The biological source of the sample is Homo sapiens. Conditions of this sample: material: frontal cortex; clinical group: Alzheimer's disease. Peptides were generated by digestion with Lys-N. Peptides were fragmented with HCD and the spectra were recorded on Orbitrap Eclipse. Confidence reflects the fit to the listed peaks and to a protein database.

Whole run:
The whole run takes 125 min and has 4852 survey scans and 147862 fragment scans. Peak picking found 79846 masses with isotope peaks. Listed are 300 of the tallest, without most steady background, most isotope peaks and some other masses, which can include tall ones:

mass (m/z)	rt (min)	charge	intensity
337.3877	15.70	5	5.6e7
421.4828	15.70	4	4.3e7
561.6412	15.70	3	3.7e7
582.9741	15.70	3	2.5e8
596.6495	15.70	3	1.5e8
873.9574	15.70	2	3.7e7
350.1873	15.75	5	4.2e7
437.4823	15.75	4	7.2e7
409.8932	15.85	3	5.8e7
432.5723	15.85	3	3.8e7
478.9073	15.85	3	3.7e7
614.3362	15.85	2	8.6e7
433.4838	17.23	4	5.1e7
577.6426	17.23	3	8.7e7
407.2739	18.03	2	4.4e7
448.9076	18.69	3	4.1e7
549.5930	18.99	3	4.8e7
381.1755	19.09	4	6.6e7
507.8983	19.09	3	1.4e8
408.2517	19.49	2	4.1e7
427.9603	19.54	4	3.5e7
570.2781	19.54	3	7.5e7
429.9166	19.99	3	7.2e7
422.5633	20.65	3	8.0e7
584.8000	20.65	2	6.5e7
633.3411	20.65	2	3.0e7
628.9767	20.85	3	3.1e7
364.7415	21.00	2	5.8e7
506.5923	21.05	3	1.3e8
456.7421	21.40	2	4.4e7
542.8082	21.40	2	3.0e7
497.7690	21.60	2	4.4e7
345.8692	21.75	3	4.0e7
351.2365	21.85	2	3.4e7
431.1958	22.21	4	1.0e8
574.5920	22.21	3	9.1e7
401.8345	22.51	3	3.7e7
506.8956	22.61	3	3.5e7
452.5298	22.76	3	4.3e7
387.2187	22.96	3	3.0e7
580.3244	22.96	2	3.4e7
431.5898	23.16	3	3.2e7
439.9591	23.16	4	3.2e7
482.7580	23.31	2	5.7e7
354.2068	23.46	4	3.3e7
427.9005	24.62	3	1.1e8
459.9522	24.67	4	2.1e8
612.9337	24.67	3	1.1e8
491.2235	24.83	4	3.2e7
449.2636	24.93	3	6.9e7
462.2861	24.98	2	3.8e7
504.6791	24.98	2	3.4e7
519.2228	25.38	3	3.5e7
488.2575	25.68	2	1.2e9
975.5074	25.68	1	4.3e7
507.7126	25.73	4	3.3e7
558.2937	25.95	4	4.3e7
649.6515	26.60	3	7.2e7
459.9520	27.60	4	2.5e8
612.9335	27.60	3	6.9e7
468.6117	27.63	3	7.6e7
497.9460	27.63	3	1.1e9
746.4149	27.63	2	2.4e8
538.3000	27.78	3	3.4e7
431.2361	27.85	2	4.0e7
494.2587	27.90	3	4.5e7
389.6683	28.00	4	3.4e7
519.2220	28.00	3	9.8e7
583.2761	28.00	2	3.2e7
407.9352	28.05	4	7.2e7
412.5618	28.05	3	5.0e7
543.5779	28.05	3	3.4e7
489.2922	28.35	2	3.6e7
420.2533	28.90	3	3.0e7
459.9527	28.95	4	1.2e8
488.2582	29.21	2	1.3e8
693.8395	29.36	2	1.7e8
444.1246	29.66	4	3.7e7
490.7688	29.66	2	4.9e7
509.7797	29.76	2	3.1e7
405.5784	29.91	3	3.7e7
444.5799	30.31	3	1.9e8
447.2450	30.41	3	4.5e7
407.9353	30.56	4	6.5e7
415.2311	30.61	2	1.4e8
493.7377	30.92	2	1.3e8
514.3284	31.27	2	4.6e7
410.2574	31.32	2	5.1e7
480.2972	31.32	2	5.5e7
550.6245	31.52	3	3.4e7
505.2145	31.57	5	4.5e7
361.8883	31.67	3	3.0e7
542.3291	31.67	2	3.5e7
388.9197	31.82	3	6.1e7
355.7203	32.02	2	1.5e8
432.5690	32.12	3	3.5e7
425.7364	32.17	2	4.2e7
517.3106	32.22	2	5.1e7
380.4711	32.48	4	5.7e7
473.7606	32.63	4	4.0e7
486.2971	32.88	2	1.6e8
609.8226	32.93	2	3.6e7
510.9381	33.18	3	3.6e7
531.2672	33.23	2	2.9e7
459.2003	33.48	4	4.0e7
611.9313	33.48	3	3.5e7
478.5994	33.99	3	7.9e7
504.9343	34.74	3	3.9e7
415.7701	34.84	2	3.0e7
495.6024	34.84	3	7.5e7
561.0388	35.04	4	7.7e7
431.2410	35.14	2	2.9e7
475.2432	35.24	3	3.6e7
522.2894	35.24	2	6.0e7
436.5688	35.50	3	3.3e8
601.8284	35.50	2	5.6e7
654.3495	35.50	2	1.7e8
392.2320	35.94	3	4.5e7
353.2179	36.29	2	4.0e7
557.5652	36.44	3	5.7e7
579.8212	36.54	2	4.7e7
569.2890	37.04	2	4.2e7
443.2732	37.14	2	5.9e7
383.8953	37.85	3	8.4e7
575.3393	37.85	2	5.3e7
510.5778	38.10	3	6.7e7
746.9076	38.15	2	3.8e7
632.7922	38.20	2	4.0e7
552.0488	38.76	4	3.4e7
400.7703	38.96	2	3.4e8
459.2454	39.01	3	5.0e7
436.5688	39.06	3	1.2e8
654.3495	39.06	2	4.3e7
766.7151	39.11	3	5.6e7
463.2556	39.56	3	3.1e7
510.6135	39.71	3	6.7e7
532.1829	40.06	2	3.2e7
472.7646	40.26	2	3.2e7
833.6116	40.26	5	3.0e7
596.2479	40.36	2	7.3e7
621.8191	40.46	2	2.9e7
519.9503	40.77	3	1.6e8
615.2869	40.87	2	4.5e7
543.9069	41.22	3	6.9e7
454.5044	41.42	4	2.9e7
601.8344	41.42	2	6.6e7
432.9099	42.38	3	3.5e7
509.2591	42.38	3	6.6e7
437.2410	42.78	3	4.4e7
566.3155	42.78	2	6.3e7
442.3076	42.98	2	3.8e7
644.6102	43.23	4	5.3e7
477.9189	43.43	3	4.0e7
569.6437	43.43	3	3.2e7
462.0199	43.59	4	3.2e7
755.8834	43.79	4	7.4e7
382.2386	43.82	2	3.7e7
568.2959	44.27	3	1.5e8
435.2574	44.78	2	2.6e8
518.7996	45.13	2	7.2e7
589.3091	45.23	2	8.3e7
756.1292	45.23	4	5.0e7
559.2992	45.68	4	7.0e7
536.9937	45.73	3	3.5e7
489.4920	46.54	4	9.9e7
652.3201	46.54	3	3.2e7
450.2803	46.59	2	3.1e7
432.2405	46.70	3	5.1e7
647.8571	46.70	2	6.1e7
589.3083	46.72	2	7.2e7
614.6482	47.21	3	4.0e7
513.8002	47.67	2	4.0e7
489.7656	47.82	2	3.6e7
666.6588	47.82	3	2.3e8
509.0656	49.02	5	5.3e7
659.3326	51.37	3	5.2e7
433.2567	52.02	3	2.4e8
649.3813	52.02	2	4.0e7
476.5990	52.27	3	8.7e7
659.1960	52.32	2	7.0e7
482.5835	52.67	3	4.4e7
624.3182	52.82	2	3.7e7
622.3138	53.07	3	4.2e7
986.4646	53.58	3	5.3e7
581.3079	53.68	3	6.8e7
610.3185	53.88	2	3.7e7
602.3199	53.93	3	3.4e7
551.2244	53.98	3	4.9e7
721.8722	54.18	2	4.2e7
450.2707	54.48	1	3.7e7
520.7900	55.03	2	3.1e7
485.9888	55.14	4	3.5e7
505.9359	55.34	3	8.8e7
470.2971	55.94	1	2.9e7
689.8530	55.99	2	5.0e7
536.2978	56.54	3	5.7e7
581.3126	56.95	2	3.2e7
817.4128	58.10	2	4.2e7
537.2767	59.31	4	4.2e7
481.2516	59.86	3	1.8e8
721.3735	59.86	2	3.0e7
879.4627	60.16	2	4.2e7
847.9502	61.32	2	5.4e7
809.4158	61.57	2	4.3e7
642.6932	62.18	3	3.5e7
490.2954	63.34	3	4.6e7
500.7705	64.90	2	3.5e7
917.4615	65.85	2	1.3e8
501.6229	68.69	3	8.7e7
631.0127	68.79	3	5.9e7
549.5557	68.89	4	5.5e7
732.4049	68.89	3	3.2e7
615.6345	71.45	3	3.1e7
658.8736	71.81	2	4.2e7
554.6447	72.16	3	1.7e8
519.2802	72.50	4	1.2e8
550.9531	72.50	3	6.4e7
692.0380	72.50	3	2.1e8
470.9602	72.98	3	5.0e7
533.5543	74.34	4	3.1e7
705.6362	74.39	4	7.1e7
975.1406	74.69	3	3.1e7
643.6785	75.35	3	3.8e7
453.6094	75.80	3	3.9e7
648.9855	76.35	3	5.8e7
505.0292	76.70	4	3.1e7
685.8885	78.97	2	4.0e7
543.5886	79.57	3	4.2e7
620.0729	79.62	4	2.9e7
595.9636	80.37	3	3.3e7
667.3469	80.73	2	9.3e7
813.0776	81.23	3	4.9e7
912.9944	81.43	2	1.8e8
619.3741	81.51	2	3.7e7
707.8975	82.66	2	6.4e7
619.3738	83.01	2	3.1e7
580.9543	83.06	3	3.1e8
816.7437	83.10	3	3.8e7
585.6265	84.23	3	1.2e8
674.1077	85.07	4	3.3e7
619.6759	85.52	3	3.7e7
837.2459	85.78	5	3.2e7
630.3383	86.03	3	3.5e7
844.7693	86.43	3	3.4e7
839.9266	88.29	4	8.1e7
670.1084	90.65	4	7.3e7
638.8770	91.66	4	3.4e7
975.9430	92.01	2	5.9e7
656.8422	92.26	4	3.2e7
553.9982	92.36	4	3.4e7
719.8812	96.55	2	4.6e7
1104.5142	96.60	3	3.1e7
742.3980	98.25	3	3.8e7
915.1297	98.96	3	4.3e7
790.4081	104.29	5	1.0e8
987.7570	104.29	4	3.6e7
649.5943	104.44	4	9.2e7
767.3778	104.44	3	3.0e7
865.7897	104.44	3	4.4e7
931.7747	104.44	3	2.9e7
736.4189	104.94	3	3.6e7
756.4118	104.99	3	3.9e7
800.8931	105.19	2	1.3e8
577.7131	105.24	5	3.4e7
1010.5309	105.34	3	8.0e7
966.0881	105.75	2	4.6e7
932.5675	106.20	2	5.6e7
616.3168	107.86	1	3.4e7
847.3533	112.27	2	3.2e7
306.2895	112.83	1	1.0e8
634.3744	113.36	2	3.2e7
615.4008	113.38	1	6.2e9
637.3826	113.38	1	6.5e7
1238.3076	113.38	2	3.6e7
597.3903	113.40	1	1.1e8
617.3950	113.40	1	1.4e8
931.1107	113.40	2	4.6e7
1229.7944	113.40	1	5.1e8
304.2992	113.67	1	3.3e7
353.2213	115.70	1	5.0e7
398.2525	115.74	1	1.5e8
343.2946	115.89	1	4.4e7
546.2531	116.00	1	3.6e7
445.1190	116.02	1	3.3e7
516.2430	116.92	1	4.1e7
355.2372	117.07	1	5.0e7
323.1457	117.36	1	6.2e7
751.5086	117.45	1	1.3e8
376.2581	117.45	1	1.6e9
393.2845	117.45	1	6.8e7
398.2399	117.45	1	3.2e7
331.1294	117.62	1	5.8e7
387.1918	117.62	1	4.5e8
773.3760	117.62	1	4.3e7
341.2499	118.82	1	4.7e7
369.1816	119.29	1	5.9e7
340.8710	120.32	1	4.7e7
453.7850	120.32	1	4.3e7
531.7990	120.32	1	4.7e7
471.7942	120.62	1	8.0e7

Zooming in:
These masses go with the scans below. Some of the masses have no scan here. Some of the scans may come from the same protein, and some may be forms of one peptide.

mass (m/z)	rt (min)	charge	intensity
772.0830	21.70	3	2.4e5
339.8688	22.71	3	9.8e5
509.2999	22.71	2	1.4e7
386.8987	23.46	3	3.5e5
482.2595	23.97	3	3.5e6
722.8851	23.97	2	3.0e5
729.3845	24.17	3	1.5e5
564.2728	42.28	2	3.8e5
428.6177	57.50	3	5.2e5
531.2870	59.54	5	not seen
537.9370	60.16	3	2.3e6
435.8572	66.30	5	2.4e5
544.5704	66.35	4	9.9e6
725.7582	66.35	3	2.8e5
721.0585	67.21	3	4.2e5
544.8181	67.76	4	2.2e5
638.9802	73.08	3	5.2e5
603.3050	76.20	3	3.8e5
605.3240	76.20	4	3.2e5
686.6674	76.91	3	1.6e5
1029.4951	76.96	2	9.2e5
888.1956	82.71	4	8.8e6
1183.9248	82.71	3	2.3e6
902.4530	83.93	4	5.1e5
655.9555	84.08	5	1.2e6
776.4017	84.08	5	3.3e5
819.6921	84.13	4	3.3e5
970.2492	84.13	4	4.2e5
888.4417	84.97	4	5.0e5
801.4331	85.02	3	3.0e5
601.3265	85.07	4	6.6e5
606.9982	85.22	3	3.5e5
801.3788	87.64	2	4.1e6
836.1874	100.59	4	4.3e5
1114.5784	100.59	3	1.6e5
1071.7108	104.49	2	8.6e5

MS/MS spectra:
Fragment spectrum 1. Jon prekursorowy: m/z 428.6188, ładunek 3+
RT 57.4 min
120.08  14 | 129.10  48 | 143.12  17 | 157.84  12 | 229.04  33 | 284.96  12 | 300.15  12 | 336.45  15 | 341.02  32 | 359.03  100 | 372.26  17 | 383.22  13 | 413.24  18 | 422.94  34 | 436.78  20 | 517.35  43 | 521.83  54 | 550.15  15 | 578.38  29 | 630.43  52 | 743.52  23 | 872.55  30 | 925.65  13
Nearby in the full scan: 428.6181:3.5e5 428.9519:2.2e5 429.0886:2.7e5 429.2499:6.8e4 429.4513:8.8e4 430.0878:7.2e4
Likeliest peptide: KIGIEIIKRTL (firm, 99%)
From: 60 kDa heat shock protein, mitochondrial (HSPD1, P10809)
Identified fragments: 300.15: internal GIE, 372.26: y_6^2+, 422.94: parent-NH3^3+, 436.78: y_7^2+, 517.35: y_4, 521.83: y_9^2+, 578.38: y_10^2+, 630.43: y_5, 743.52: y_6, 872.55: y_7

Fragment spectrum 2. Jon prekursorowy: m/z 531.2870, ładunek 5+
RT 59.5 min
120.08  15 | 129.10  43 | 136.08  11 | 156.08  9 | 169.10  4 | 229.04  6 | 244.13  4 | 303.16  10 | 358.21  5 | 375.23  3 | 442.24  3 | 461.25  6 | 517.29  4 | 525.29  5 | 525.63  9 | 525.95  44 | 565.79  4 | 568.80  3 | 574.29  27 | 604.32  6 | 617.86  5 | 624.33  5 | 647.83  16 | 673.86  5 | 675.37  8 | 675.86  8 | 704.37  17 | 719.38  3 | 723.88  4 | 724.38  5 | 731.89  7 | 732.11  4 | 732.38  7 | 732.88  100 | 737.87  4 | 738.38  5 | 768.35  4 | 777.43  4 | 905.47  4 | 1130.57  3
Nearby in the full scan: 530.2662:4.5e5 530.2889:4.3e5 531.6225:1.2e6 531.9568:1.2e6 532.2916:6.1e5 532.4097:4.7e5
Likeliest peptide: KIHGQNVPFDAVVVDKSTGEGVIRS (good, 90%)
From: Calsyntenin-1 (CLSTN1, O94985)
Identified fragments: 120.08: Imm-F, 358.21: y_3-NH3, 375.23: y_3, 517.29: y_10^2+, 565.79: y_11-H2O^2+, 568.80: b_10^2+, 604.32: b_11^2+, 624.33: y_12^2+, 673.86: y_13^2+, 777.43: b_7, 905.47: y_9, 1130.57: y_11-H2O

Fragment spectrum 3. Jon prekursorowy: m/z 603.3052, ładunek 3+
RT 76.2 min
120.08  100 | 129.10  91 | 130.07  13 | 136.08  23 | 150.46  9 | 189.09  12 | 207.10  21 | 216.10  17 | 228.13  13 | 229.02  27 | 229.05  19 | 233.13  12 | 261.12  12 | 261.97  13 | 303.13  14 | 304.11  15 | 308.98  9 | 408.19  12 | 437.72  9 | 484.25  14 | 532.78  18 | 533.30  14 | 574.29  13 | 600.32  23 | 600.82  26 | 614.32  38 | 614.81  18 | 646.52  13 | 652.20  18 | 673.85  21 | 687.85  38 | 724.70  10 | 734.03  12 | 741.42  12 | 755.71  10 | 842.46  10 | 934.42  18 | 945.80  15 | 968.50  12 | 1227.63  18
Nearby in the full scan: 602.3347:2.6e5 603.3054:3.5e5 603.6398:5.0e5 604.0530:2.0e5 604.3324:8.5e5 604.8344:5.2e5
Likeliest peptide: KFDRGYISPYFINTS (good, 90%)
From: 60 kDa heat shock protein, mitochondrial (HSPD1, P10809)
Identified fragments: 120.08: Imm-F, 136.08: Imm-Y, 189.09: y_2-H2O, 207.10: y_2, 303.13: y_3-H2O, 304.11: y_3-NH3, 408.19: internal PYF, 484.25: b_8^2+, 532.78: b_9^2+, 614.32: b_10^2+, 687.85: b_11^2+, 1227.63: b_10

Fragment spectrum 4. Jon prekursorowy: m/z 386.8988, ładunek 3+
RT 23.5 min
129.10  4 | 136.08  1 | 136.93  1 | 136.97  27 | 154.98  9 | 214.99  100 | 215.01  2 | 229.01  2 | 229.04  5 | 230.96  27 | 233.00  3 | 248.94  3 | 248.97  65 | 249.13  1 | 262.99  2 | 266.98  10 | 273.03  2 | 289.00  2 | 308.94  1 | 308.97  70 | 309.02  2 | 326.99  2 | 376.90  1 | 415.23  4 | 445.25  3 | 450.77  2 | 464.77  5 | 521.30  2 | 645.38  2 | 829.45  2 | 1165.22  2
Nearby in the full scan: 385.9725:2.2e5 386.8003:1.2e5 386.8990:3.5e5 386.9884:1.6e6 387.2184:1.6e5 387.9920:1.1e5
Likeliest peptide: KKRATEDVLV (good, 85%); anything else (speculative, 15%)
From: Calsyntenin-1 (CLSTN1, O94985)
Identified fragments: 129.10: b_2^2+, 415.23: b_7^2+, 464.77: b_8^2+, 521.30: b_9^2+, 829.45: b_7

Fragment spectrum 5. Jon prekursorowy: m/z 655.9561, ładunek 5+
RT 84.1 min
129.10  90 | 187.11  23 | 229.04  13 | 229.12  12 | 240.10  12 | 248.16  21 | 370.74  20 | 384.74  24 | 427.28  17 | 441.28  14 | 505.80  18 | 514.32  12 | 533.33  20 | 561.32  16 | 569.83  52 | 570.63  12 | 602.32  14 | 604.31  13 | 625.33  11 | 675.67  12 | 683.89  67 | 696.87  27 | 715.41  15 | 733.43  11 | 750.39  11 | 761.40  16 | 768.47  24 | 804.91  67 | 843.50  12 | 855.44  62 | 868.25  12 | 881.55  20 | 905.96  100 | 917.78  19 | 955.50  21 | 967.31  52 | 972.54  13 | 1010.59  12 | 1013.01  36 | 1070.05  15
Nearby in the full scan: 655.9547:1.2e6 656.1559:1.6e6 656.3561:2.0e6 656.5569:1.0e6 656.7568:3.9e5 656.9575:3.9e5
Likeliest peptide: KRIQEIIEQLDVTTSEYEKEKLNERLA (firm, 99%)
From: 60 kDa heat shock protein, mitochondrial (HSPD1, P10809)
Identified fragments: 229.12: internal LD, 384.74: b_6^2+, 441.28: b_7^2+, 505.80: b_8^2+, 561.32: b_9-NH3^2+, 569.83: b_9^2+, 570.63: y_14^3+, 602.32: y_5, 604.31: y_15^3+, 675.67: y_17^3+, 683.89: b_11^2+, 696.87: y_11^2+, 715.41: y_6, 733.43: b_12^2+, 761.40: y_12^2+, 768.47: b_6, 804.91: y_13^2+, 843.50: y_7, 855.44: y_14^2+, 881.55: b_7, 905.96: y_15^2+, 955.50: y_16^2+, 972.54: y_8, 1010.59: b_8, 1013.01: y_17^2+

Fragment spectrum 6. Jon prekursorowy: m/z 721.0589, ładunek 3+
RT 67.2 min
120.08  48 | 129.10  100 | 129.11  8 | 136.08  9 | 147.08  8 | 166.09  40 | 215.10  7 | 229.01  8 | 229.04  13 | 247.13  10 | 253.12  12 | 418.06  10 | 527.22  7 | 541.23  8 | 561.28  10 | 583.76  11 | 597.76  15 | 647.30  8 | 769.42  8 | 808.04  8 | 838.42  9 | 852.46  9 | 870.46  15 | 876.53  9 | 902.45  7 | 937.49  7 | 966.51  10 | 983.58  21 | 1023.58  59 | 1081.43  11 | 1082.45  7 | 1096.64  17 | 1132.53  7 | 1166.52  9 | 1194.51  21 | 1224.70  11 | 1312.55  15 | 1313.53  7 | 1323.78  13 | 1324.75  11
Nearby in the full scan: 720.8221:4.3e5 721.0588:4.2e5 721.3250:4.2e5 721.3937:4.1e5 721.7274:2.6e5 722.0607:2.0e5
Likeliest peptide: KALVQNDTLLQVKGTGANGSF (good, 90%)
From: Histone H1.10 (H1-10, Q92522)
Identified fragments: 120.08: Imm-F, 166.09: y_1, 253.12: y_2, 769.42: b_7, 838.42: y_9, 852.46: b_8-H2O, 870.46: b_8, 937.49: y_10, 966.51: b_9-NH3, 1096.64: b_10, 1224.70: b_11, 1323.78: b_12

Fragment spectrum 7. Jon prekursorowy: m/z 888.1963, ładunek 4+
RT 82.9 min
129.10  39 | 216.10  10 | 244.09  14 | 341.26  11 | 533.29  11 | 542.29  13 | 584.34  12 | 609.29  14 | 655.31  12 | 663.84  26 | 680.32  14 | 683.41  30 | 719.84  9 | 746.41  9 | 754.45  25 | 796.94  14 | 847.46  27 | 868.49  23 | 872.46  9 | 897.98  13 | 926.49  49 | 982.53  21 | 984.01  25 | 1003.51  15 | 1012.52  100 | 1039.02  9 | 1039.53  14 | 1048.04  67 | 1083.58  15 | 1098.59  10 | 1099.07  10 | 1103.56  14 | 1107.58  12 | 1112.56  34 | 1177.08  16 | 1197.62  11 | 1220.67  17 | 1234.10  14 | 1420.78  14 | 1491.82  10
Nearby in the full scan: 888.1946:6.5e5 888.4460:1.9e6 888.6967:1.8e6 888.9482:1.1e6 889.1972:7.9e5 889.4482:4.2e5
Likeliest peptide: KLVQDVANNTNEEAGDGTTTATVLARSIAKEGFE (firm, 99%)
From: 60 kDa heat shock protein, mitochondrial (HSPD1, P10809)
Identified fragments: 216.10: internal NT, 244.09: internal QD, 341.26: b_3, 533.29: b_10-H2O^2+, 542.29: b_10^2+, 584.34: b_5, 609.29: y_5, 663.84: b_12^2+, 680.32: y_6, 683.41: b_6, 719.84: b_13-NH3^2+, 746.41: y_14^2+, 754.45: b_7, 796.94: y_15^2+, 847.46: y_16^2+, 868.49: b_8, 897.98: y_17^2+, 926.49: y_18^2+, 982.53: b_9, 984.01: y_19^2+, 1003.51: y_20-H2O^2+, 1012.52: y_20^2+, 1039.02: y_21-H2O^2+, 1039.53: y_21-NH3^2+, 1048.04: y_21^2+, 1083.58: b_10, 1103.56: y_22-H2O^2+, 1107.58: y_10, 1112.56: y_22^2+, 1177.08: y_23^2+, 1197.62: b_11, 1220.67: y_11, 1234.10: y_24^2+, 1420.78: y_13, 1491.82: y_14

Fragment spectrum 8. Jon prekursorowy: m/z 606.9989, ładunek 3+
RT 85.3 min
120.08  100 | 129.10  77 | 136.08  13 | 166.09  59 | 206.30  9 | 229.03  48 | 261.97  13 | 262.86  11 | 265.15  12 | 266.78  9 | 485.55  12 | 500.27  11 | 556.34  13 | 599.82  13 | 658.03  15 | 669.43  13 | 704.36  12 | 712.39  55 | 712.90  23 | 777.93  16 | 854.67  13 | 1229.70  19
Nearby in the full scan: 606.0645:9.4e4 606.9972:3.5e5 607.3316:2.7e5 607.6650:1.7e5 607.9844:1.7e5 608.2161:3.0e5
Likeliest peptide: KILGSGISSSSVLHGMVF (good, 90%)
From: T-complex protein 1 subunit theta (CCT8, P50990)
Identified fragments: 120.08: Imm-F, 166.09: y_1, 265.15: y_2, 556.34: b_6, 669.43: b_7, 704.36: y_14^2+, 712.39: b_15^2+, 777.93: b_16^2+, 1229.70: b_13

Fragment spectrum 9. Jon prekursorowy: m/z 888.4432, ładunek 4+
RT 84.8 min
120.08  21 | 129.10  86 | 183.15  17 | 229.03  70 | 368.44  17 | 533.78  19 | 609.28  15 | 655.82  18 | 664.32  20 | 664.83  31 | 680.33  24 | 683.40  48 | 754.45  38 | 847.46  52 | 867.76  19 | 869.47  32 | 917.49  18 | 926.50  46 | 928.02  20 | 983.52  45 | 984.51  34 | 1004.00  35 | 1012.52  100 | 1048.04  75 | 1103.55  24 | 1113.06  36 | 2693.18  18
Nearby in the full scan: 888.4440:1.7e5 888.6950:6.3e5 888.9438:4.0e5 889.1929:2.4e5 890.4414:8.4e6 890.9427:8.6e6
Compared with scan 7, this peptide measures about 0.99 Da heavier. Recurring here: that scan's b_6, b_7, y_5, y_6, y_16^2+, y_18^2+, y_20^2+ and y_21^2+. Shifted by that mass, divided by the ion's charge: that scan's b_8 to 869.47, b_9 to 983.52, b_12^2+ to 664.32.
Likeliest peptide: KLVQDVAN[Deamidated]NTNEEAGDGTTTATVLARSIAKEGFE (fair, 65%); KLVQDVANN[Deamidated]TNEEAGDGTTTATVLARSIAKEGFE (speculative, 20%); anything else (speculative, 15%)
From: 60 kDa heat shock protein, mitochondrial (HSPD1, P10809)
Identified fragments for the leading candidate: 120.08: Imm-F, 533.78: b_10-H2O^2+, 609.28: y_5, 655.82: b_12-NH3^2+, 664.32: b_12^2+, 664.83: b_12^2+ 13C, 680.33: y_6, 683.40: b_6, 754.45: b_7, 847.46: y_16^2+, 869.47: b_8, 917.49: y_18-H2O^2+, 926.50: y_18^2+, 983.52: b_9, 1004.00: y_20-NH3^2+, 1012.52: y_20^2+, 1048.04: y_21^2+, 1103.55: y_22-H2O^2+

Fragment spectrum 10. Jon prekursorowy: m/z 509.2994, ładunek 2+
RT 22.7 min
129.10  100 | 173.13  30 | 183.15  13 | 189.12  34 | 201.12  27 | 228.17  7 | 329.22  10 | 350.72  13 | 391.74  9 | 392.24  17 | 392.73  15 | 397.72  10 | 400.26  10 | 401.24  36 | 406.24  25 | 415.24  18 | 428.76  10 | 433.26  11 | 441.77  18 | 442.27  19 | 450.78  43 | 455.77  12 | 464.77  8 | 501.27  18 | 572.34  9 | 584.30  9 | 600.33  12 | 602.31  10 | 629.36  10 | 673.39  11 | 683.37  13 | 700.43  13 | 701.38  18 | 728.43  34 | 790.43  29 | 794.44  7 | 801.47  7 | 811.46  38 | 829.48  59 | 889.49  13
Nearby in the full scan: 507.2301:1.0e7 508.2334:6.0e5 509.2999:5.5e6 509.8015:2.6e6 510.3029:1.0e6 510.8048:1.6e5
Likeliest peptide: KVTKDGVTVA (firm, 99%)
From: 60 kDa heat shock protein, mitochondrial (HSPD1, P10809)
Identified fragments: 189.12: y_2, 228.17: b_2, 329.22: b_3, 406.24: b_8-H2O^2+, 415.24: b_8^2+, 455.77: b_9-H2O^2+, 464.77: b_9^2+, 572.34: b_5, 629.36: b_6, 700.43: a_7, 728.43: b_7, 790.43: y_8, 811.46: b_8-H2O, 829.48: b_8, 889.49: y_9

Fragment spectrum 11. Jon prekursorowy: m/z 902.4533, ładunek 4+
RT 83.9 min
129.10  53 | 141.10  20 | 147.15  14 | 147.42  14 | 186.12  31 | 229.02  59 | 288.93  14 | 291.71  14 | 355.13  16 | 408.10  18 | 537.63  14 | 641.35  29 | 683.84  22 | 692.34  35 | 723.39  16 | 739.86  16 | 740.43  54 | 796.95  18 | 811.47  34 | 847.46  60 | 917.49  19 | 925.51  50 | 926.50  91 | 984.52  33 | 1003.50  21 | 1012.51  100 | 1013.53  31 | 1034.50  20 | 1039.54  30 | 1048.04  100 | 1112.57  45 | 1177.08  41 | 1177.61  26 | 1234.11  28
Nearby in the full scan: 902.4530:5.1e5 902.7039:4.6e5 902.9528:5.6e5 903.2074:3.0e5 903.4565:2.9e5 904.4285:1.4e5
Likeliest peptide: [Carbamidomethyl]-KLVQDVANNTNEEAGDGTTTATVLARSIAKEGFE (speculative, 15%); KLVQD[Carbamidomethyl]VANNTNEEAGDGTTTATVLARSIAKEGFE (speculative, 15%); K[Carbamidomethyl]LVQDVANNTNEEAGDGTTTATVLARSIAKEGFE (speculative, 5%); anything else (fair, 65%)
From: 60 kDa heat shock protein, mitochondrial (HSPD1, P10809), if the peptide is right
Identified fragments for the leading candidate: 141.10: b_2-H2O^2+, 186.12: b_1, 641.35: b_5, 683.84: b_12-NH3^2+, 692.34: b_12^2+, 740.43: b_6, 796.95: y_15^2+, 811.47: b_7, 847.46: y_16^2+, 917.49: y_18-H2O^2+, 925.51: b_8, 926.50: y_18^2+, 1003.50: y_20-H2O^2+, 1012.51: y_20^2+, 1039.54: b_9, 1048.04: y_21^2+, 1112.57: y_22^2+, 1177.08: y_23^2+, 1234.11: y_24^2+

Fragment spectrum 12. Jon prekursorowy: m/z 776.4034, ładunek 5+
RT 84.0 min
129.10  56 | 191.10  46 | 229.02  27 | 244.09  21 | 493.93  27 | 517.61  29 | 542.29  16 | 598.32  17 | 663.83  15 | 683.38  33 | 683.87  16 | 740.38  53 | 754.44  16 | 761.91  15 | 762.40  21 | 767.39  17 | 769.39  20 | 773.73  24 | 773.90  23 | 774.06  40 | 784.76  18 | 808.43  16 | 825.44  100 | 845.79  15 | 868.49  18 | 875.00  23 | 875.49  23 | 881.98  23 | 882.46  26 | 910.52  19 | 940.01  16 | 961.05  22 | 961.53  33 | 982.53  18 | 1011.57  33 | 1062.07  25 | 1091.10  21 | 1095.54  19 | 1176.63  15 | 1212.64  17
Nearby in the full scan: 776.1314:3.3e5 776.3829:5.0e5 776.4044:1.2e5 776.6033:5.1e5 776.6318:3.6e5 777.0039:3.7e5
Against scan 7, this peptide measures about 328.22 Da heavier. The peaks in common include scan 7's b_7, b_8, b_9, b_10^2+ and b_12^2+. Moved by the same mass, divided by the ion's charge: that scan's y_14^2+ to 910.52 (y_17^2+ here), y_15^2+ to 961.05 (y_18^2+ here), y_16^2+ to 1011.57 (y_19^2+ here), y_17^2+ to 1062.07 (y_20^2+ here), y_20^2+ to 1176.63 (y_23^2+ here).
Likeliest peptide: KLVQDVANNTNEEAGDGTTTATVLARSIAKEGFEKIS (good, 90%)
From: 60 kDa heat shock protein, mitochondrial (HSPD1, P10809)
Identified fragments: 244.09: internal AGD, 542.29: b_10^2+, 663.83: b_12^2+, 754.44: b_7, 784.76: y_23^3+, 808.43: y_24^3+, 868.49: b_8, 875.00: y_16^2+, 910.52: y_17^2+, 961.05: y_18^2+, 982.53: b_9, 1011.57: y_19^2+, 1062.07: y_20^2+, 1176.63: y_23^2+

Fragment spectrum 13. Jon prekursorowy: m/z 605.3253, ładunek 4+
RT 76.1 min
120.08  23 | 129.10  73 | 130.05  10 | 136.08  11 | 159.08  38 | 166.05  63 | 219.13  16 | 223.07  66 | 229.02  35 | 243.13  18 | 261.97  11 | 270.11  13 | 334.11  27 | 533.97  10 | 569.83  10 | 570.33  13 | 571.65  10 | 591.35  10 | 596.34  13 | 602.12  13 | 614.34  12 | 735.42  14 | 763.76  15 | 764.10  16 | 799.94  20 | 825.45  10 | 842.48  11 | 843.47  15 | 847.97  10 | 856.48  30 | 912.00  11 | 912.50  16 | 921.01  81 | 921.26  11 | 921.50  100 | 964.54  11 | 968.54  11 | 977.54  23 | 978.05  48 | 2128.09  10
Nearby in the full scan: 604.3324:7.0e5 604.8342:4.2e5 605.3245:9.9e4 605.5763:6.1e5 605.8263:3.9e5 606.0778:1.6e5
Likeliest peptide: KGVITVKDGKTLNDELEIIEGM[Oxidation] (good, 90%)
From: 60 kDa heat shock protein, mitochondrial (HSPD1, P10809)
Identified fragments: 159.08: y_2-CH4SO, 166.05: y_1, 223.07: y_2, 243.13: internal EL, 334.11: y_3-H2O, 614.34: b_17^3+, 735.42: b_14^2+, 799.94: b_15^2+, 847.97: b_16-NH3^2+, 856.48: b_16^2+, 912.00: b_17-H2O^2+, 912.50: b_17-H2O^2+ 13C, 921.01: b_17^2+, 968.54: b_18-H2O^2+, 977.54: b_18^2+, 978.05: b_18^2+ 13C

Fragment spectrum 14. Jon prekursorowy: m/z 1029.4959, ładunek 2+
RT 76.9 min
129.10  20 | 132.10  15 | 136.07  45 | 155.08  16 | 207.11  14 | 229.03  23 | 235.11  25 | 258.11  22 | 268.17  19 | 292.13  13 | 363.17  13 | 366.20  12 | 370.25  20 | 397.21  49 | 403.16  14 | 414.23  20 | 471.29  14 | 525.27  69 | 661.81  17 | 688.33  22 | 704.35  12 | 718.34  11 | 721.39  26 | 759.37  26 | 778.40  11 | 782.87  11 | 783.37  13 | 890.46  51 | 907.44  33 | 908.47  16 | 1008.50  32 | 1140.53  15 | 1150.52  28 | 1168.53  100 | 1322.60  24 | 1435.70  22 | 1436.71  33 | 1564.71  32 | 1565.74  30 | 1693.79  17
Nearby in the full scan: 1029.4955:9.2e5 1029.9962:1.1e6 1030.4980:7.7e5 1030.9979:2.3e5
Likeliest peptide: KQITSYGETC[Carbamidomethyl]PGLEQYAI (firm, 99%)
From: T-complex protein 1 subunit theta (CCT8, P50990)
Identified fragments: 132.10: y_1, 136.07: Imm-Y, 155.08: internal PG, 207.11: internal YA-CO, 235.11: internal YA, 258.11: internal EQ, 268.17: internal PGL, 292.13: internal QY, 363.17: internal QYA, 366.20: y_3, 370.25: b_3, 397.21: internal PGLE, 471.29: b_4, 525.27: internal PGLEQ, 661.81: b_12^2+, 688.33: internal PGLEQY, 704.35: b_6-NH3, 718.34: b_13^2+, 721.39: b_6, 778.40: b_7, 782.87: b_14^2+, 890.46: y_8, 907.44: b_8, 1008.50: b_9, 1140.53: a_10, 1150.52: b_10-H2O, 1168.53: b_10, 1322.60: b_12, 1435.70: b_13, 1436.71: b_13 13C, 1564.71: b_14

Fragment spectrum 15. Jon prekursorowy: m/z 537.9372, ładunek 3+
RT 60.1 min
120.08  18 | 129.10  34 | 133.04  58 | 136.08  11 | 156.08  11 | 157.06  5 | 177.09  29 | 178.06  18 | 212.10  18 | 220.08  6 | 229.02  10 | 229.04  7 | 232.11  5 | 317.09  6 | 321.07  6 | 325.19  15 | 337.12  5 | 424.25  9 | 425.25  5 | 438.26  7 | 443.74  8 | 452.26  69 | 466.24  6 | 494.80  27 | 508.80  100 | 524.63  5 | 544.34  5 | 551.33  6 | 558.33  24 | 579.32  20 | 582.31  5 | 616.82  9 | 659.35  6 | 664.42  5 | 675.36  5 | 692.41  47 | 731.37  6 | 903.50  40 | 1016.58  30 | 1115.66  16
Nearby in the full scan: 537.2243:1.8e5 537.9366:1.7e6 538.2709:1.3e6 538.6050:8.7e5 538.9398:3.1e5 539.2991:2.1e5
Likeliest peptide: KAHEILPNLVC[Carbamidomethyl]C[Carbamidomethyl]SA (firm, 99%)
From: T-complex protein 1 subunit theta (CCT8, P50990)
Identified fragments: 133.04: Imm-C(cam), 177.09: y_2, 212.10: internal PN, 321.07: internal C[Carbamidomethyl]C[Carbamidomethyl], 325.19: internal LPN, 337.12: y_3, 424.25: internal PNLV, 443.74: b_8-NH3^2+, 452.26: b_8^2+, 466.24: b_4, 508.80: b_9^2+, 551.33: a_5, 558.33: b_10^2+, 579.32: b_5, 692.41: b_6, 903.50: b_8, 1016.58: b_9, 1115.66: b_10

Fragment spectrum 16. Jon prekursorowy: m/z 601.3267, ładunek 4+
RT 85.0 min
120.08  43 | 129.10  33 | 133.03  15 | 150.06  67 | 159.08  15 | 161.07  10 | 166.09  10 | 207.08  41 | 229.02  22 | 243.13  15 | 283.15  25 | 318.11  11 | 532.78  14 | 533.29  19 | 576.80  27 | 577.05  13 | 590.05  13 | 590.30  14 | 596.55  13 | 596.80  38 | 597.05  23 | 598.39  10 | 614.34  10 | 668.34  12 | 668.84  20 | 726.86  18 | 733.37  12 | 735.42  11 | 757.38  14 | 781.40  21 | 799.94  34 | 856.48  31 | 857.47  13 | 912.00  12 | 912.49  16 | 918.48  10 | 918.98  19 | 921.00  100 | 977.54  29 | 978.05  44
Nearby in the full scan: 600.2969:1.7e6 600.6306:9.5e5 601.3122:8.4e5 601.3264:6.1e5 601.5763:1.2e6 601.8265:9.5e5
Relative to scan 13, this peptide measures about 15.99 Da lighter. The peaks in common include scan 13's b_14^2+, b_15^2+, b_16^2+, b_17^2+, b_17^3+ and b_18^2+. Moved by the same mass: that scan's y_1 to 150.06, y_2 to 207.08.
Likeliest peptide: KGVITVKDGKTLNDELEIIEGM (good, 90%)
From: 60 kDa heat shock protein, mitochondrial (HSPD1, P10809)
Identified fragments: 150.06: y_1, 207.08: y_2, 243.13: internal EL, 318.11: y_3-H2O, 598.39: b_6, 614.34: b_17^3+, 735.42: b_14^2+, 781.40: y_14^2+, 799.94: b_15^2+, 856.48: b_16^2+, 912.00: b_17-H2O^2+, 912.49: b_17-NH3^2+, 921.00: b_17^2+, 977.54: b_18^2+

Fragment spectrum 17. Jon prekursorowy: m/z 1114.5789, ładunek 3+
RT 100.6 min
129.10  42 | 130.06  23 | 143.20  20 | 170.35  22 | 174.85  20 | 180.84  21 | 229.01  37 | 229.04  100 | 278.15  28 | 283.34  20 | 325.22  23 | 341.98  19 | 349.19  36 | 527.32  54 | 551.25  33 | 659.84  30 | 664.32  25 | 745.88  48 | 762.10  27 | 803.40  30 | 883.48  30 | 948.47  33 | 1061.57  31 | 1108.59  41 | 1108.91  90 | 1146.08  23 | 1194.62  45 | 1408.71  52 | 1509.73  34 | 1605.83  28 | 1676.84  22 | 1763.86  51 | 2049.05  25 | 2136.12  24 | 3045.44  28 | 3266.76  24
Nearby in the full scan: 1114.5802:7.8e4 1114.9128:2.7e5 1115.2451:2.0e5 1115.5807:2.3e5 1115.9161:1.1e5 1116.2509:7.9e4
Likeliest peptide: KPVTTPEEIAQVATISAN[Deamidated]GDKEIGNIISDAMK (good, 85%); anything else (speculative, 15%)
From: 60 kDa heat shock protein, mitochondrial (HSPD1, P10809)
Identified fragments: 129.10: y_1-H2O, 278.15: y_2, 325.22: b_3, 349.19: y_3, 527.32: b_5, 551.25: y_5, 659.84: y_12^2+, 664.32: y_6, 745.88: y_14^2+, 803.40: y_15^2+, 948.47: y_9, 1061.57: y_10, 1108.59: parent-H2O^3+, 1108.91: parent-NH3^3+, 1194.62: b_11, 1676.84: y_16, 1763.86: y_17, 2049.05: y_20

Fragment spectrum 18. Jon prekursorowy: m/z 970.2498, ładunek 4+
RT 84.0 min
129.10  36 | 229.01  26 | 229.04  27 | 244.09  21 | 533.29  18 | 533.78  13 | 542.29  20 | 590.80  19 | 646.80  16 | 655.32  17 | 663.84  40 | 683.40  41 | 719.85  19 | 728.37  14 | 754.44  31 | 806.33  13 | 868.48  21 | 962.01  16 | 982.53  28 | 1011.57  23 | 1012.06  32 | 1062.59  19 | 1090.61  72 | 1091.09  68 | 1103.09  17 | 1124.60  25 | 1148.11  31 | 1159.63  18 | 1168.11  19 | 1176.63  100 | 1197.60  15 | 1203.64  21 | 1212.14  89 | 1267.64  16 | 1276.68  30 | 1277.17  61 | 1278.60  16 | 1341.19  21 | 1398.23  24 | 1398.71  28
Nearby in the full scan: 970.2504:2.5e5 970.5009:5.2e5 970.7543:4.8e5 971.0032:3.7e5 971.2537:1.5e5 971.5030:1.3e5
The same neutral mass as scan 12, in a different charge state and at about the same time. Shared peaks include scan 12's b_7, b_8, b_9, b_10^2+, b_12^2+, y_19^2+ and y_23^2+.
Likeliest peptide: KLVQDVANNTNEEAGDGTTTATVLARSIAKEGFEKIS (good, 90%)
From: 60 kDa heat shock protein, mitochondrial (HSPD1, P10809)
Identified fragments: 244.09: internal QD, 533.29: b_10-H2O^2+, 533.78: b_10-NH3^2+, 542.29: b_10^2+, 590.80: b_11-NH3^2+, 655.32: b_12-NH3^2+, 663.84: b_12^2+, 683.40: b_6, 719.85: b_13-NH3^2+, 754.44: b_7, 868.48: b_8, 982.53: b_9, 1011.57: y_19^2+, 1090.61: y_21^2+, 1148.11: y_22^2+, 1168.11: y_23-NH3^2+, 1176.63: y_23^2+, 1197.60: b_11, 1203.64: y_24-NH3^2+, 1212.14: y_24^2+, 1267.64: y_25-H2O^2+, 1276.68: y_25^2+, 1277.17: y_25^2+ 13C, 1341.19: y_26^2+, 1398.23: y_27^2+

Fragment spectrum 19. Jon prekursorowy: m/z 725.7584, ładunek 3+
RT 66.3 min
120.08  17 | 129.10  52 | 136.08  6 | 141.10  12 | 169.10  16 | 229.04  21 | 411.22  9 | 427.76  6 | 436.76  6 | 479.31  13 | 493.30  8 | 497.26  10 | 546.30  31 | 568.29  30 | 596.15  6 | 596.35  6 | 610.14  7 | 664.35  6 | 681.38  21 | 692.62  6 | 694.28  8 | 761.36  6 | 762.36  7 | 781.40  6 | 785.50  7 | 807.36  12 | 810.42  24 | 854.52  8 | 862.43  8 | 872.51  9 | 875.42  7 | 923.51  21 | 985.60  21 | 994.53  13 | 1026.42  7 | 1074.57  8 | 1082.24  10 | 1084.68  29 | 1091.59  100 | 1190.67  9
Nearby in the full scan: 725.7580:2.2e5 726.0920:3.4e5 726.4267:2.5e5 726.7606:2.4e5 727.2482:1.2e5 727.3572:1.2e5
Likeliest peptide: KKISSIQSIVPALEIANAHR (firm, 99%)
From: 60 kDa heat shock protein, mitochondrial (HSPD1, P10809)
Identified fragments: 129.10: b_2^2+, 141.10: internal PA-CO, 169.10: internal PA, 411.22: internal PALE, 427.76: b_8-H2O^2+, 436.76: b_8^2+, 493.30: b_9^2+, 497.26: y_4, 546.30: y_10^2+, 568.29: y_5, 664.35: y_6-NH3, 681.38: y_6, 785.50: b_7, 810.42: y_7, 854.52: b_8-H2O, 872.51: b_8, 923.51: y_8, 985.60: b_9, 994.53: y_9, 1074.57: y_10-NH3, 1084.68: b_10, 1091.59: y_10, 1190.67: y_11

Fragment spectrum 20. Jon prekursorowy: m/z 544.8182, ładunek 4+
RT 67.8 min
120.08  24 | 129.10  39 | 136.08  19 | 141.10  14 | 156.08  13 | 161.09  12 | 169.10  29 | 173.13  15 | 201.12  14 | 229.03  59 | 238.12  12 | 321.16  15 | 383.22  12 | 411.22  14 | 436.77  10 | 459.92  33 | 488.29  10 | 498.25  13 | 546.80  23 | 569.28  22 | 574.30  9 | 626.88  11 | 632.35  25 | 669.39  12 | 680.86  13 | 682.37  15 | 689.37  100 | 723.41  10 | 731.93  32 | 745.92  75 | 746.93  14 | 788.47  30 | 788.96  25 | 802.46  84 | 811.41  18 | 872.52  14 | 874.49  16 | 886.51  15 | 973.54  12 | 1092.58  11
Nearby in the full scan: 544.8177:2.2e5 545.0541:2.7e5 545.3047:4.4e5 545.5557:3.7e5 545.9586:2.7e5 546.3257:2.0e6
Compared with scan 19, this peptide measures about 0.99 Da heavier. Shared peaks include that scan's b_2^2+, b_8 and b_8^2+. Moved by the same mass, divided by the ion's charge: scan 19's y_5 to 569.28, y_6 to 682.37, y_7 to 811.41, y_10 to 1092.58, y_10^2+ to 546.80.
Likeliest peptide: KKISSIQSIVPALEIAN[Deamidated]AHR (good, 90%)
From: 60 kDa heat shock protein, mitochondrial (HSPD1, P10809)
Identified fragments: 129.10: b_2^2+, 383.22: y_3, 436.77: b_8^2+, 546.80: y_10^2+, 569.28: y_5, 626.88: b_12^2+, 682.37: y_6, 811.41: y_7, 872.52: b_8, 1092.58: y_10

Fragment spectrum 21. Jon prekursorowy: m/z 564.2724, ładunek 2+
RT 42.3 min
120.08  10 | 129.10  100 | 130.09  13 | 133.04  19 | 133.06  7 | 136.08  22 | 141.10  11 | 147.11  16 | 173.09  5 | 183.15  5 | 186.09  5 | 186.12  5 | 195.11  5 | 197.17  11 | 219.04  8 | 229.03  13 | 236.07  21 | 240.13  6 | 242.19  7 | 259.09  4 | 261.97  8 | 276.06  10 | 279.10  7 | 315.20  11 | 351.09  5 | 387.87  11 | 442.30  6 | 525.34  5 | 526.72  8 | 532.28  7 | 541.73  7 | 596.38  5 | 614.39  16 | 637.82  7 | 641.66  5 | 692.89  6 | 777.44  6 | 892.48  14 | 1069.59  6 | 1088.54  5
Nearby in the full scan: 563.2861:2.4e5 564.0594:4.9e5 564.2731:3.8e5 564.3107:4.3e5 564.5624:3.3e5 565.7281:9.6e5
Likeliest peptide: KLTVTAYDC[Carbamidomethyl]G (firm, 99%)
From: Calsyntenin-1 (CLSTN1, O94985)
Identified fragments: 133.04: Imm-C(cam), 136.08: Imm-Y, 236.07: y_2, 242.19: b_2, 351.09: y_3, 442.30: b_4, 525.34: b_5-H2O, 596.38: b_6-H2O, 614.39: b_6, 777.44: b_7, 892.48: b_8

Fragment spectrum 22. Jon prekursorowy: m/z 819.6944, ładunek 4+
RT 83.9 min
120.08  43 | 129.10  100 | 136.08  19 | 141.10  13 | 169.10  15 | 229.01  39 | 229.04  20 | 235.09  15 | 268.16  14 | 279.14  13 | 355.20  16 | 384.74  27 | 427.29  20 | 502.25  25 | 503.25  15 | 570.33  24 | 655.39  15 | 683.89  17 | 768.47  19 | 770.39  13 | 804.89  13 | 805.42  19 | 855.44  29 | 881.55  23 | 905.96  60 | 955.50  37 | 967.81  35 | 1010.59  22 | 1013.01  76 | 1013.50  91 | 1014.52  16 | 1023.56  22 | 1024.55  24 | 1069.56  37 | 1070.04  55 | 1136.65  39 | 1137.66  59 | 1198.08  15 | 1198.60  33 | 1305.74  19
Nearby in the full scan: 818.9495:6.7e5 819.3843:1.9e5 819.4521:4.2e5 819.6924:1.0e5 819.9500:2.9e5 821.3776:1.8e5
Same neutral mass as scan 5, in a different charge state and at about the same time. The peaks in common include that scan's b_6^2+, b_7, b_8, b_11^2+, y_14^2+, y_15^2+, y_16^2+ and y_17^2+.
Likeliest peptide: KRIQEIIEQLDVTTSEYEKEKLNERLA (good, 90%)
From: 60 kDa heat shock protein, mitochondrial (HSPD1, P10809)
Identified fragments: 136.08: Imm-Y, 384.74: b_6^2+, 655.39: b_5, 683.89: b_11^2+, 768.47: b_6, 855.44: y_14^2+, 881.55: b_7, 905.96: y_15^2+, 955.50: y_16^2+, 1010.59: b_8, 1013.01: y_17^2+, 1069.56: y_18^2+, 1198.08: y_20^2+

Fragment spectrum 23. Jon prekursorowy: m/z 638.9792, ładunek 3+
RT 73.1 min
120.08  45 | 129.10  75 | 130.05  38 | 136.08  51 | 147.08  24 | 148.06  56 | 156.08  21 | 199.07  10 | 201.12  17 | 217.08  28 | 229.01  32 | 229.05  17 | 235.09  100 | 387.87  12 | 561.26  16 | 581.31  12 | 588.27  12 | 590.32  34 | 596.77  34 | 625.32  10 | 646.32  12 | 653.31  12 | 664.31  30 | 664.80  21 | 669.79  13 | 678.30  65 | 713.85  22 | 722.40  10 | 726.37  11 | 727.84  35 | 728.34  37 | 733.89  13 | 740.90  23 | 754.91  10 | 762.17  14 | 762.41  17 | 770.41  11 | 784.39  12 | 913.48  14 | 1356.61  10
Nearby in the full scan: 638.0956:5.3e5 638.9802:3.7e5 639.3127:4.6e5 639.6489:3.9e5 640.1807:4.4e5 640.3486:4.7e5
Likeliest peptide: KGQKC[Carbamidomethyl]EFQDAYVLLSE (good, 90%)
From: 60 kDa heat shock protein, mitochondrial (HSPD1, P10809)
Identified fragments: 120.08: Imm-F, 130.05: y_1-H2O, 136.08: Imm-Y, 148.06: y_1, 201.12: internal LS, 217.08: y_2-H2O, 235.09: y_2, 561.26: b_9^2+, 588.27: b_10-NH3^2+, 596.77: b_10^2+, 669.79: b_11-NH3^2+, 678.30: b_11^2+, 727.84: b_12^2+, 784.39: b_13^2+

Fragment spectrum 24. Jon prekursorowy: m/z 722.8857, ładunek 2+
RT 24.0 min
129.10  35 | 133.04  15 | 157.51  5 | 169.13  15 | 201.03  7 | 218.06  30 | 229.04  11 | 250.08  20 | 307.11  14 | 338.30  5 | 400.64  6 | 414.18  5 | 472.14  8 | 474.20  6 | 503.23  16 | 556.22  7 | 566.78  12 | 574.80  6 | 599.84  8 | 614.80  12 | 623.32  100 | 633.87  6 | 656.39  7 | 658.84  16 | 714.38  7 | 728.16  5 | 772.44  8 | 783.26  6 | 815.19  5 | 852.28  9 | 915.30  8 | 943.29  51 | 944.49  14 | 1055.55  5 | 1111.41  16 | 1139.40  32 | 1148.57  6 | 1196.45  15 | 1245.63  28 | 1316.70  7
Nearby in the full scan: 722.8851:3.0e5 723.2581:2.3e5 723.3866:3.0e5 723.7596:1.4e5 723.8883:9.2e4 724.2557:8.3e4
Likeliest peptide: KAPGFGDNRKNQL (good, 90%)
From: 60 kDa heat shock protein, mitochondrial (HSPD1, P10809)
Identified fragments: 574.80: y_10^2+, 614.80: y_11-NH3^2+, 623.32: y_11^2+, 658.84: y_12^2+, 714.38: parent-NH3^2+, 772.44: y_6, 944.49: y_8, 1148.57: y_10, 1245.63: y_11
Likely also present: KSC[Carbamidomethyl]C[Carbamidomethyl]SC[Carbamidomethyl]C[Carbamidomethyl]PVGC[Carbamidomethyl]A/2 at m/z 723.26, with 250.08: y_2, 307.11: y_3, 503.23: y_5, 783.26: b_6, 943.29: b_7

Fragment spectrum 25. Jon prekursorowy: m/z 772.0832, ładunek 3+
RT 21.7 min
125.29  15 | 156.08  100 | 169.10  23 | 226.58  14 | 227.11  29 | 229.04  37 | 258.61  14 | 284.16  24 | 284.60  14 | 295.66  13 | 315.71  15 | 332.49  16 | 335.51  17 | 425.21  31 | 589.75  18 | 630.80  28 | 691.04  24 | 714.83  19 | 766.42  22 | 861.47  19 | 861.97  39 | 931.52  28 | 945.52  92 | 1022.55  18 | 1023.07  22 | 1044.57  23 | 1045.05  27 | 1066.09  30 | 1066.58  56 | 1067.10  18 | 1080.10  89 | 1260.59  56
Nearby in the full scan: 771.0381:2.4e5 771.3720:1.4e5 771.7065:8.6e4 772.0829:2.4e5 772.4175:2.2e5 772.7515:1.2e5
Likeliest peptide: KKLEGGGERRGAPAAATAPAPTAH (tentative, 60%); anything else (tentative, 40%)
From: Histone H1.10 (H1-10, Q92522), if the peptide is right
Identified fragments: 156.08: y_1, 169.10: internal AP, 227.11: y_2, 425.21: y_4, 766.42: parent-NH3^3+, 861.47: b_18^2+, 945.52: b_20^2+, 1044.57: b_22^2+, 1080.10: b_23^2+

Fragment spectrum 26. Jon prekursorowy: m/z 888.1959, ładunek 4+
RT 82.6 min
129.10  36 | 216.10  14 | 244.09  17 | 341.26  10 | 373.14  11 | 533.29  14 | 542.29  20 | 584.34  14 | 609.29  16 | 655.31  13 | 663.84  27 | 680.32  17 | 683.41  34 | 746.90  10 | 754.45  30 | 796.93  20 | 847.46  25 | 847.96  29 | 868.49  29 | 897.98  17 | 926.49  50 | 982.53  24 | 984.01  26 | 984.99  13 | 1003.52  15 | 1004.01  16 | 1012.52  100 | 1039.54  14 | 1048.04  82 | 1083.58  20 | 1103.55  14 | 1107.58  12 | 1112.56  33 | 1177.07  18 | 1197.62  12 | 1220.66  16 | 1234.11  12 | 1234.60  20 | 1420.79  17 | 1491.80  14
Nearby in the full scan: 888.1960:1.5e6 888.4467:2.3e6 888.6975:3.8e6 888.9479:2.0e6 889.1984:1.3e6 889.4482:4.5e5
The same precursor as scan 7 and at about the same time. The peaks in common include that scan's y_17^2+, y_18^2+, y_19^2+, y_20^2+, y_21^2+, y_22^2+, y_23^2+ and y_24^2+.
Likeliest peptide: KLVQDVANNTNEEAGDGTTTATVLARSIAKEGFE (firm, 99%)
From: 60 kDa heat shock protein, mitochondrial (HSPD1, P10809)
Identified fragments: 216.10: internal NT, 244.09: internal QD, 341.26: b_3, 373.14: internal NEE, 533.29: b_10-H2O^2+, 542.29: b_10^2+, 584.34: b_5, 609.29: y_5, 663.84: b_12^2+, 680.32: y_6, 683.41: b_6, 754.45: b_7, 796.93: y_15^2+, 847.46: y_16^2+, 847.96: y_16^2+ 13C, 868.49: b_8, 897.98: y_17^2+, 926.49: y_18^2+, 982.53: b_9, 984.01: y_19^2+, 1003.52: y_20-H2O^2+, 1004.01: y_20-NH3^2+, 1012.52: y_20^2+, 1048.04: y_21^2+, 1083.58: b_10, 1103.55: y_32^3+, 1107.58: y_10, 1112.56: y_22^2+, 1177.07: y_23^2+, 1197.62: b_11, 1220.66: y_11, 1234.11: y_24^2+, 1234.60: y_24^2+ 13C, 1420.79: y_13, 1491.80: y_14

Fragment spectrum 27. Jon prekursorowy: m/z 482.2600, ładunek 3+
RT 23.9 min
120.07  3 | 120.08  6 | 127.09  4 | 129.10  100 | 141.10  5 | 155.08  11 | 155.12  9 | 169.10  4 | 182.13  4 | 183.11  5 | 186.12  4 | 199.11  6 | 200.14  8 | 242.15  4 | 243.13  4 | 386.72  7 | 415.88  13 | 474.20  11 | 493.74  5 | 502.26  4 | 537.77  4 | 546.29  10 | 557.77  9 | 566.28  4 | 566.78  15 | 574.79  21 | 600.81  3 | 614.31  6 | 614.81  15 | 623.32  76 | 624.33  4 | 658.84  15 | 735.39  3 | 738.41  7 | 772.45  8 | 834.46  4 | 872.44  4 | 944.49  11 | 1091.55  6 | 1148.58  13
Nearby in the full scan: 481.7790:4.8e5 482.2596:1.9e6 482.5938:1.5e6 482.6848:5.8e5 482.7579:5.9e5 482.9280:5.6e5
Same neutral mass as scan 24, at another charge and at about the same time. Shared peaks include scan 24's y_6, y_8, y_10, y_10^2+, y_11^2+ and y_12^2+.
Likeliest peptide: KAPGFGDNRKNQL (firm, 99%)
From: 60 kDa heat shock protein, mitochondrial (HSPD1, P10809)
Identified fragments: 120.08: Imm-F, 127.09: internal PG-CO, 155.08: internal PG, 169.10: b_4-NH3^2+, 182.13: b_2-H2O, 183.11: b_2-NH3, 200.14: b_2, 242.15: y_2-H2O, 243.13: y_2-NH3, 386.72: y_6^2+, 415.88: y_11^3+, 474.20: internal PGFGD, 537.77: y_9-NH3^2+, 546.29: y_9^2+, 566.28: y_10-NH3^2+, 574.79: y_10^2+, 614.31: y_11-H2O^2+, 614.81: y_11-NH3^2+, 623.32: y_11^2+, 658.84: y_12^2+, 772.45: y_6, 944.49: y_8, 1091.55: y_9, 1148.58: y_10

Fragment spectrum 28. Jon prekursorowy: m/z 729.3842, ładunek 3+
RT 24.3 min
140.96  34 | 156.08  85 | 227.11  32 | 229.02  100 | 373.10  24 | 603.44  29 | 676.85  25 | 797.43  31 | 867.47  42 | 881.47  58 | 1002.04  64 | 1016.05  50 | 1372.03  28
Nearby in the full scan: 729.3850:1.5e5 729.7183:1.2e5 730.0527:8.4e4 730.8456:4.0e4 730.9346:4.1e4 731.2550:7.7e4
Likeliest peptide: KLEGGGERRGAPAAATAPAPTAH (tentative, 60%); anything else (tentative, 40%)
From: Histone H1.10 (H1-10, Q92522), if the peptide is right
Identified fragments: 156.08: y_1, 227.11: y_2, 797.43: b_17^2+, 881.47: b_19^2+, 1016.05: b_22^2+

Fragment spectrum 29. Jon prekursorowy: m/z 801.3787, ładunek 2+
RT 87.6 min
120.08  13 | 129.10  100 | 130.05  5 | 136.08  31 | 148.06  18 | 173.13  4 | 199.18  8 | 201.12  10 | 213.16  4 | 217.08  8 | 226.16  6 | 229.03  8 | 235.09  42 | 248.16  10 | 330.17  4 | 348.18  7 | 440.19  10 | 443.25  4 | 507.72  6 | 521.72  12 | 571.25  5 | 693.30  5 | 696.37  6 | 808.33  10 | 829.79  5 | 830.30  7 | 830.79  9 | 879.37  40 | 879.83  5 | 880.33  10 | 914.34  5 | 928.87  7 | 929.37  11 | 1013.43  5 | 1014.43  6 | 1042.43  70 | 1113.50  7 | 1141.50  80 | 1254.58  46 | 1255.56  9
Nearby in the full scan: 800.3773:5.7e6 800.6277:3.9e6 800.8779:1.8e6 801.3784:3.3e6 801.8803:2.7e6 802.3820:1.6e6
Against scan 23, this peptide measures about 313.17 Da lighter. The peaks in common include that scan's y_1 and y_2. Shifted by that mass, divided by the ion's charge: scan 23's b_10^2+ to 440.19 (b_7^2+ here), b_11^2+ to 521.72 (b_8^2+ here), b_12^2+ to 571.25 (b_9^2+ here).
Likeliest peptide: KC[Carbamidomethyl]EFQDAYVLLSE (firm, 99%)
From: 60 kDa heat shock protein, mitochondrial (HSPD1, P10809)
Identified fragments: 120.08: Imm-F, 130.05: y_1-H2O, 136.08: Imm-Y, 148.06: y_1, 173.13: internal LS-CO, 201.12: internal LS, 213.16: internal VL, 217.08: y_2-H2O, 235.09: y_2, 330.17: y_3-H2O, 348.18: y_3, 440.19: b_7^2+, 443.25: y_4-H2O, 521.72: b_8^2+, 571.25: b_9^2+, 693.30: b_5, 808.33: b_6, 879.37: b_7, 1014.43: a_8, 1042.43: b_8, 1113.50: a_9, 1141.50: b_9, 1254.58: b_10

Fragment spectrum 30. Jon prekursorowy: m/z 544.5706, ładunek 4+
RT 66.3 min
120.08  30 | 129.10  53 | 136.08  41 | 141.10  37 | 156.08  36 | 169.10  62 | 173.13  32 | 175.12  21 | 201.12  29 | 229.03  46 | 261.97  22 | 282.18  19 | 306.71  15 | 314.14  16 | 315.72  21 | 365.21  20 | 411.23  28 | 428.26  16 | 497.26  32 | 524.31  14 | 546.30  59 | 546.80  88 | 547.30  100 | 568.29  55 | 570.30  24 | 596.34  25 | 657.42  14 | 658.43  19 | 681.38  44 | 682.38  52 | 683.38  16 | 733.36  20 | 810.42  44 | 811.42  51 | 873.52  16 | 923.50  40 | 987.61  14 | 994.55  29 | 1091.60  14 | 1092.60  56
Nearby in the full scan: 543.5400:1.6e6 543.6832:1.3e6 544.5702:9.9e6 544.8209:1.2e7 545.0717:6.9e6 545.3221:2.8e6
The same neutral mass as scan 19, at another charge and at about the same time. The peaks in common include scan 19's y_4, y_5, y_6, y_7, y_8, y_9, y_10 and y_10^2+.
Likeliest peptide: KKISSIQSIVPALEIANAHR (firm, 99%)
From: 60 kDa heat shock protein, mitochondrial (HSPD1, P10809)
Identified fragments: 129.10: b_2^2+, 175.12: y_1, 282.18: internal PAL, 411.23: internal PALE, 497.26: y_4, 546.30: y_10^2+, 568.29: y_5, 681.38: y_6, 810.42: y_7, 923.50: y_8, 994.55: y_9, 1091.60: y_10

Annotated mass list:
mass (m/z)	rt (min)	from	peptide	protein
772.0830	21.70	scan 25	KKLEGGGERRGAPAAATAPAPTAH (uncertain)	H1-10, if the peptide is right
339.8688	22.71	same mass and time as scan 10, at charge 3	KVTKDGVTVA	HSPD1
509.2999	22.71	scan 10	KVTKDGVTVA	HSPD1
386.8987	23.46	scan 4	KKRATEDVLV	CLSTN1
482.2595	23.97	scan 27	KAPGFGDNRKNQL	HSPD1
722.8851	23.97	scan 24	KAPGFGDNRKNQL	HSPD1
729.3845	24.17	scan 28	KLEGGGERRGAPAAATAPAPTAH (uncertain)	H1-10, if the peptide is right
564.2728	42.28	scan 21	KLTVTAYDC[Carbamidomethyl]G	CLSTN1
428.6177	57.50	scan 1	KIGIEIIKRTL	HSPD1
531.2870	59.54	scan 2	KIHGQNVPFDAVVVDKSTGEGVIRS	CLSTN1
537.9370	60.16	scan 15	KAHEILPNLVC[Carbamidomethyl]C[Carbamidomethyl]SA	CCT8
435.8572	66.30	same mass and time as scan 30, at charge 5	KKISSIQSIVPALEIANAHR	HSPD1
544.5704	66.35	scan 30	KKISSIQSIVPALEIANAHR	HSPD1
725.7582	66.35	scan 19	KKISSIQSIVPALEIANAHR	HSPD1
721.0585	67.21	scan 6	KALVQNDTLLQVKGTGANGSF	H1-10
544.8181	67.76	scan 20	KKISSIQSIVPALEIAN[Deamidated]AHR	HSPD1
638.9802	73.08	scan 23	KGQKC[Carbamidomethyl]EFQDAYVLLSE	HSPD1
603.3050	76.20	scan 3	KFDRGYISPYFINTS	HSPD1
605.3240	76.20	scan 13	KGVITVKDGKTLNDELEIIEGM[Oxidation]	HSPD1
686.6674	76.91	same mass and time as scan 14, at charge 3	KQITSYGETC[Carbamidomethyl]PGLEQYAI	CCT8
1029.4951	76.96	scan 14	KQITSYGETC[Carbamidomethyl]PGLEQYAI	CCT8
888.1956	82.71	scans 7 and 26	KLVQDVANNTNEEAGDGTTTATVLARSIAKEGFE	HSPD1
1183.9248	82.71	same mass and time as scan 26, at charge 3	KLVQDVANNTNEEAGDGTTTATVLARSIAKEGFE	HSPD1
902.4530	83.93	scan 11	[Carbamidomethyl]-KLVQDVANNTNEEAGDGTTTATVLARSIAKEGFE (only a guess)	HSPD1, if the peptide is right
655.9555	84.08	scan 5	KRIQEIIEQLDVTTSEYEKEKLNERLA	HSPD1
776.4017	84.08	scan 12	KLVQDVANNTNEEAGDGTTTATVLARSIAKEGFEKIS	HSPD1
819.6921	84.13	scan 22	KRIQEIIEQLDVTTSEYEKEKLNERLA	HSPD1
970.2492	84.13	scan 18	KLVQDVANNTNEEAGDGTTTATVLARSIAKEGFEKIS	HSPD1
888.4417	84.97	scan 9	KLVQDVAN[Deamidated]NTNEEAGDGTTTATVLARSIAKEGFE (site uncertain)	HSPD1
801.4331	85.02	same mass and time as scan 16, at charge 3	KGVITVKDGKTLNDELEIIEGM	HSPD1
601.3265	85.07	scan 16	KGVITVKDGKTLNDELEIIEGM	HSPD1
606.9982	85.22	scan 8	KILGSGISSSSVLHGMVF	CCT8
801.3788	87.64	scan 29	KC[Carbamidomethyl]EFQDAYVLLSE	HSPD1
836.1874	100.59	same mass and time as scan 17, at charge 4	KPVTTPEEIAQVATISAN[Deamidated]GDKEIGNIISDAMK	HSPD1
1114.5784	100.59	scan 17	KPVTTPEEIAQVATISAN[Deamidated]GDKEIGNIISDAMK	HSPD1
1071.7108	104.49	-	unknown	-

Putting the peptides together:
- Scans 1, 3, 5, 7, 9, 10, 12, 13, 16, 17, 18, 19, 20, 22, 23, 24, 26, 27, 29 and 30: 12 peptides of 60 kDa heat shock protein, mitochondrial (HSPD1, P10809). These scans cover residues 72-81, 96-132, 160-191, 196-268, 301-313, 369-395 and 462-472 of its 573 residues. Scan 11 may belong here too.
- Scans 2, 4 and 21: 3 peptides of Calsyntenin-1 (CLSTN1, O94985). These scans cover residues 88-112 and 234-253 of its 981 residues.
- Scans 8, 14 and 15: 3 peptides of T-complex protein 1 subunit theta (CCT8, P50990). These scans cover residues 138-151, 206-223 and 421-438 of its 548 residues.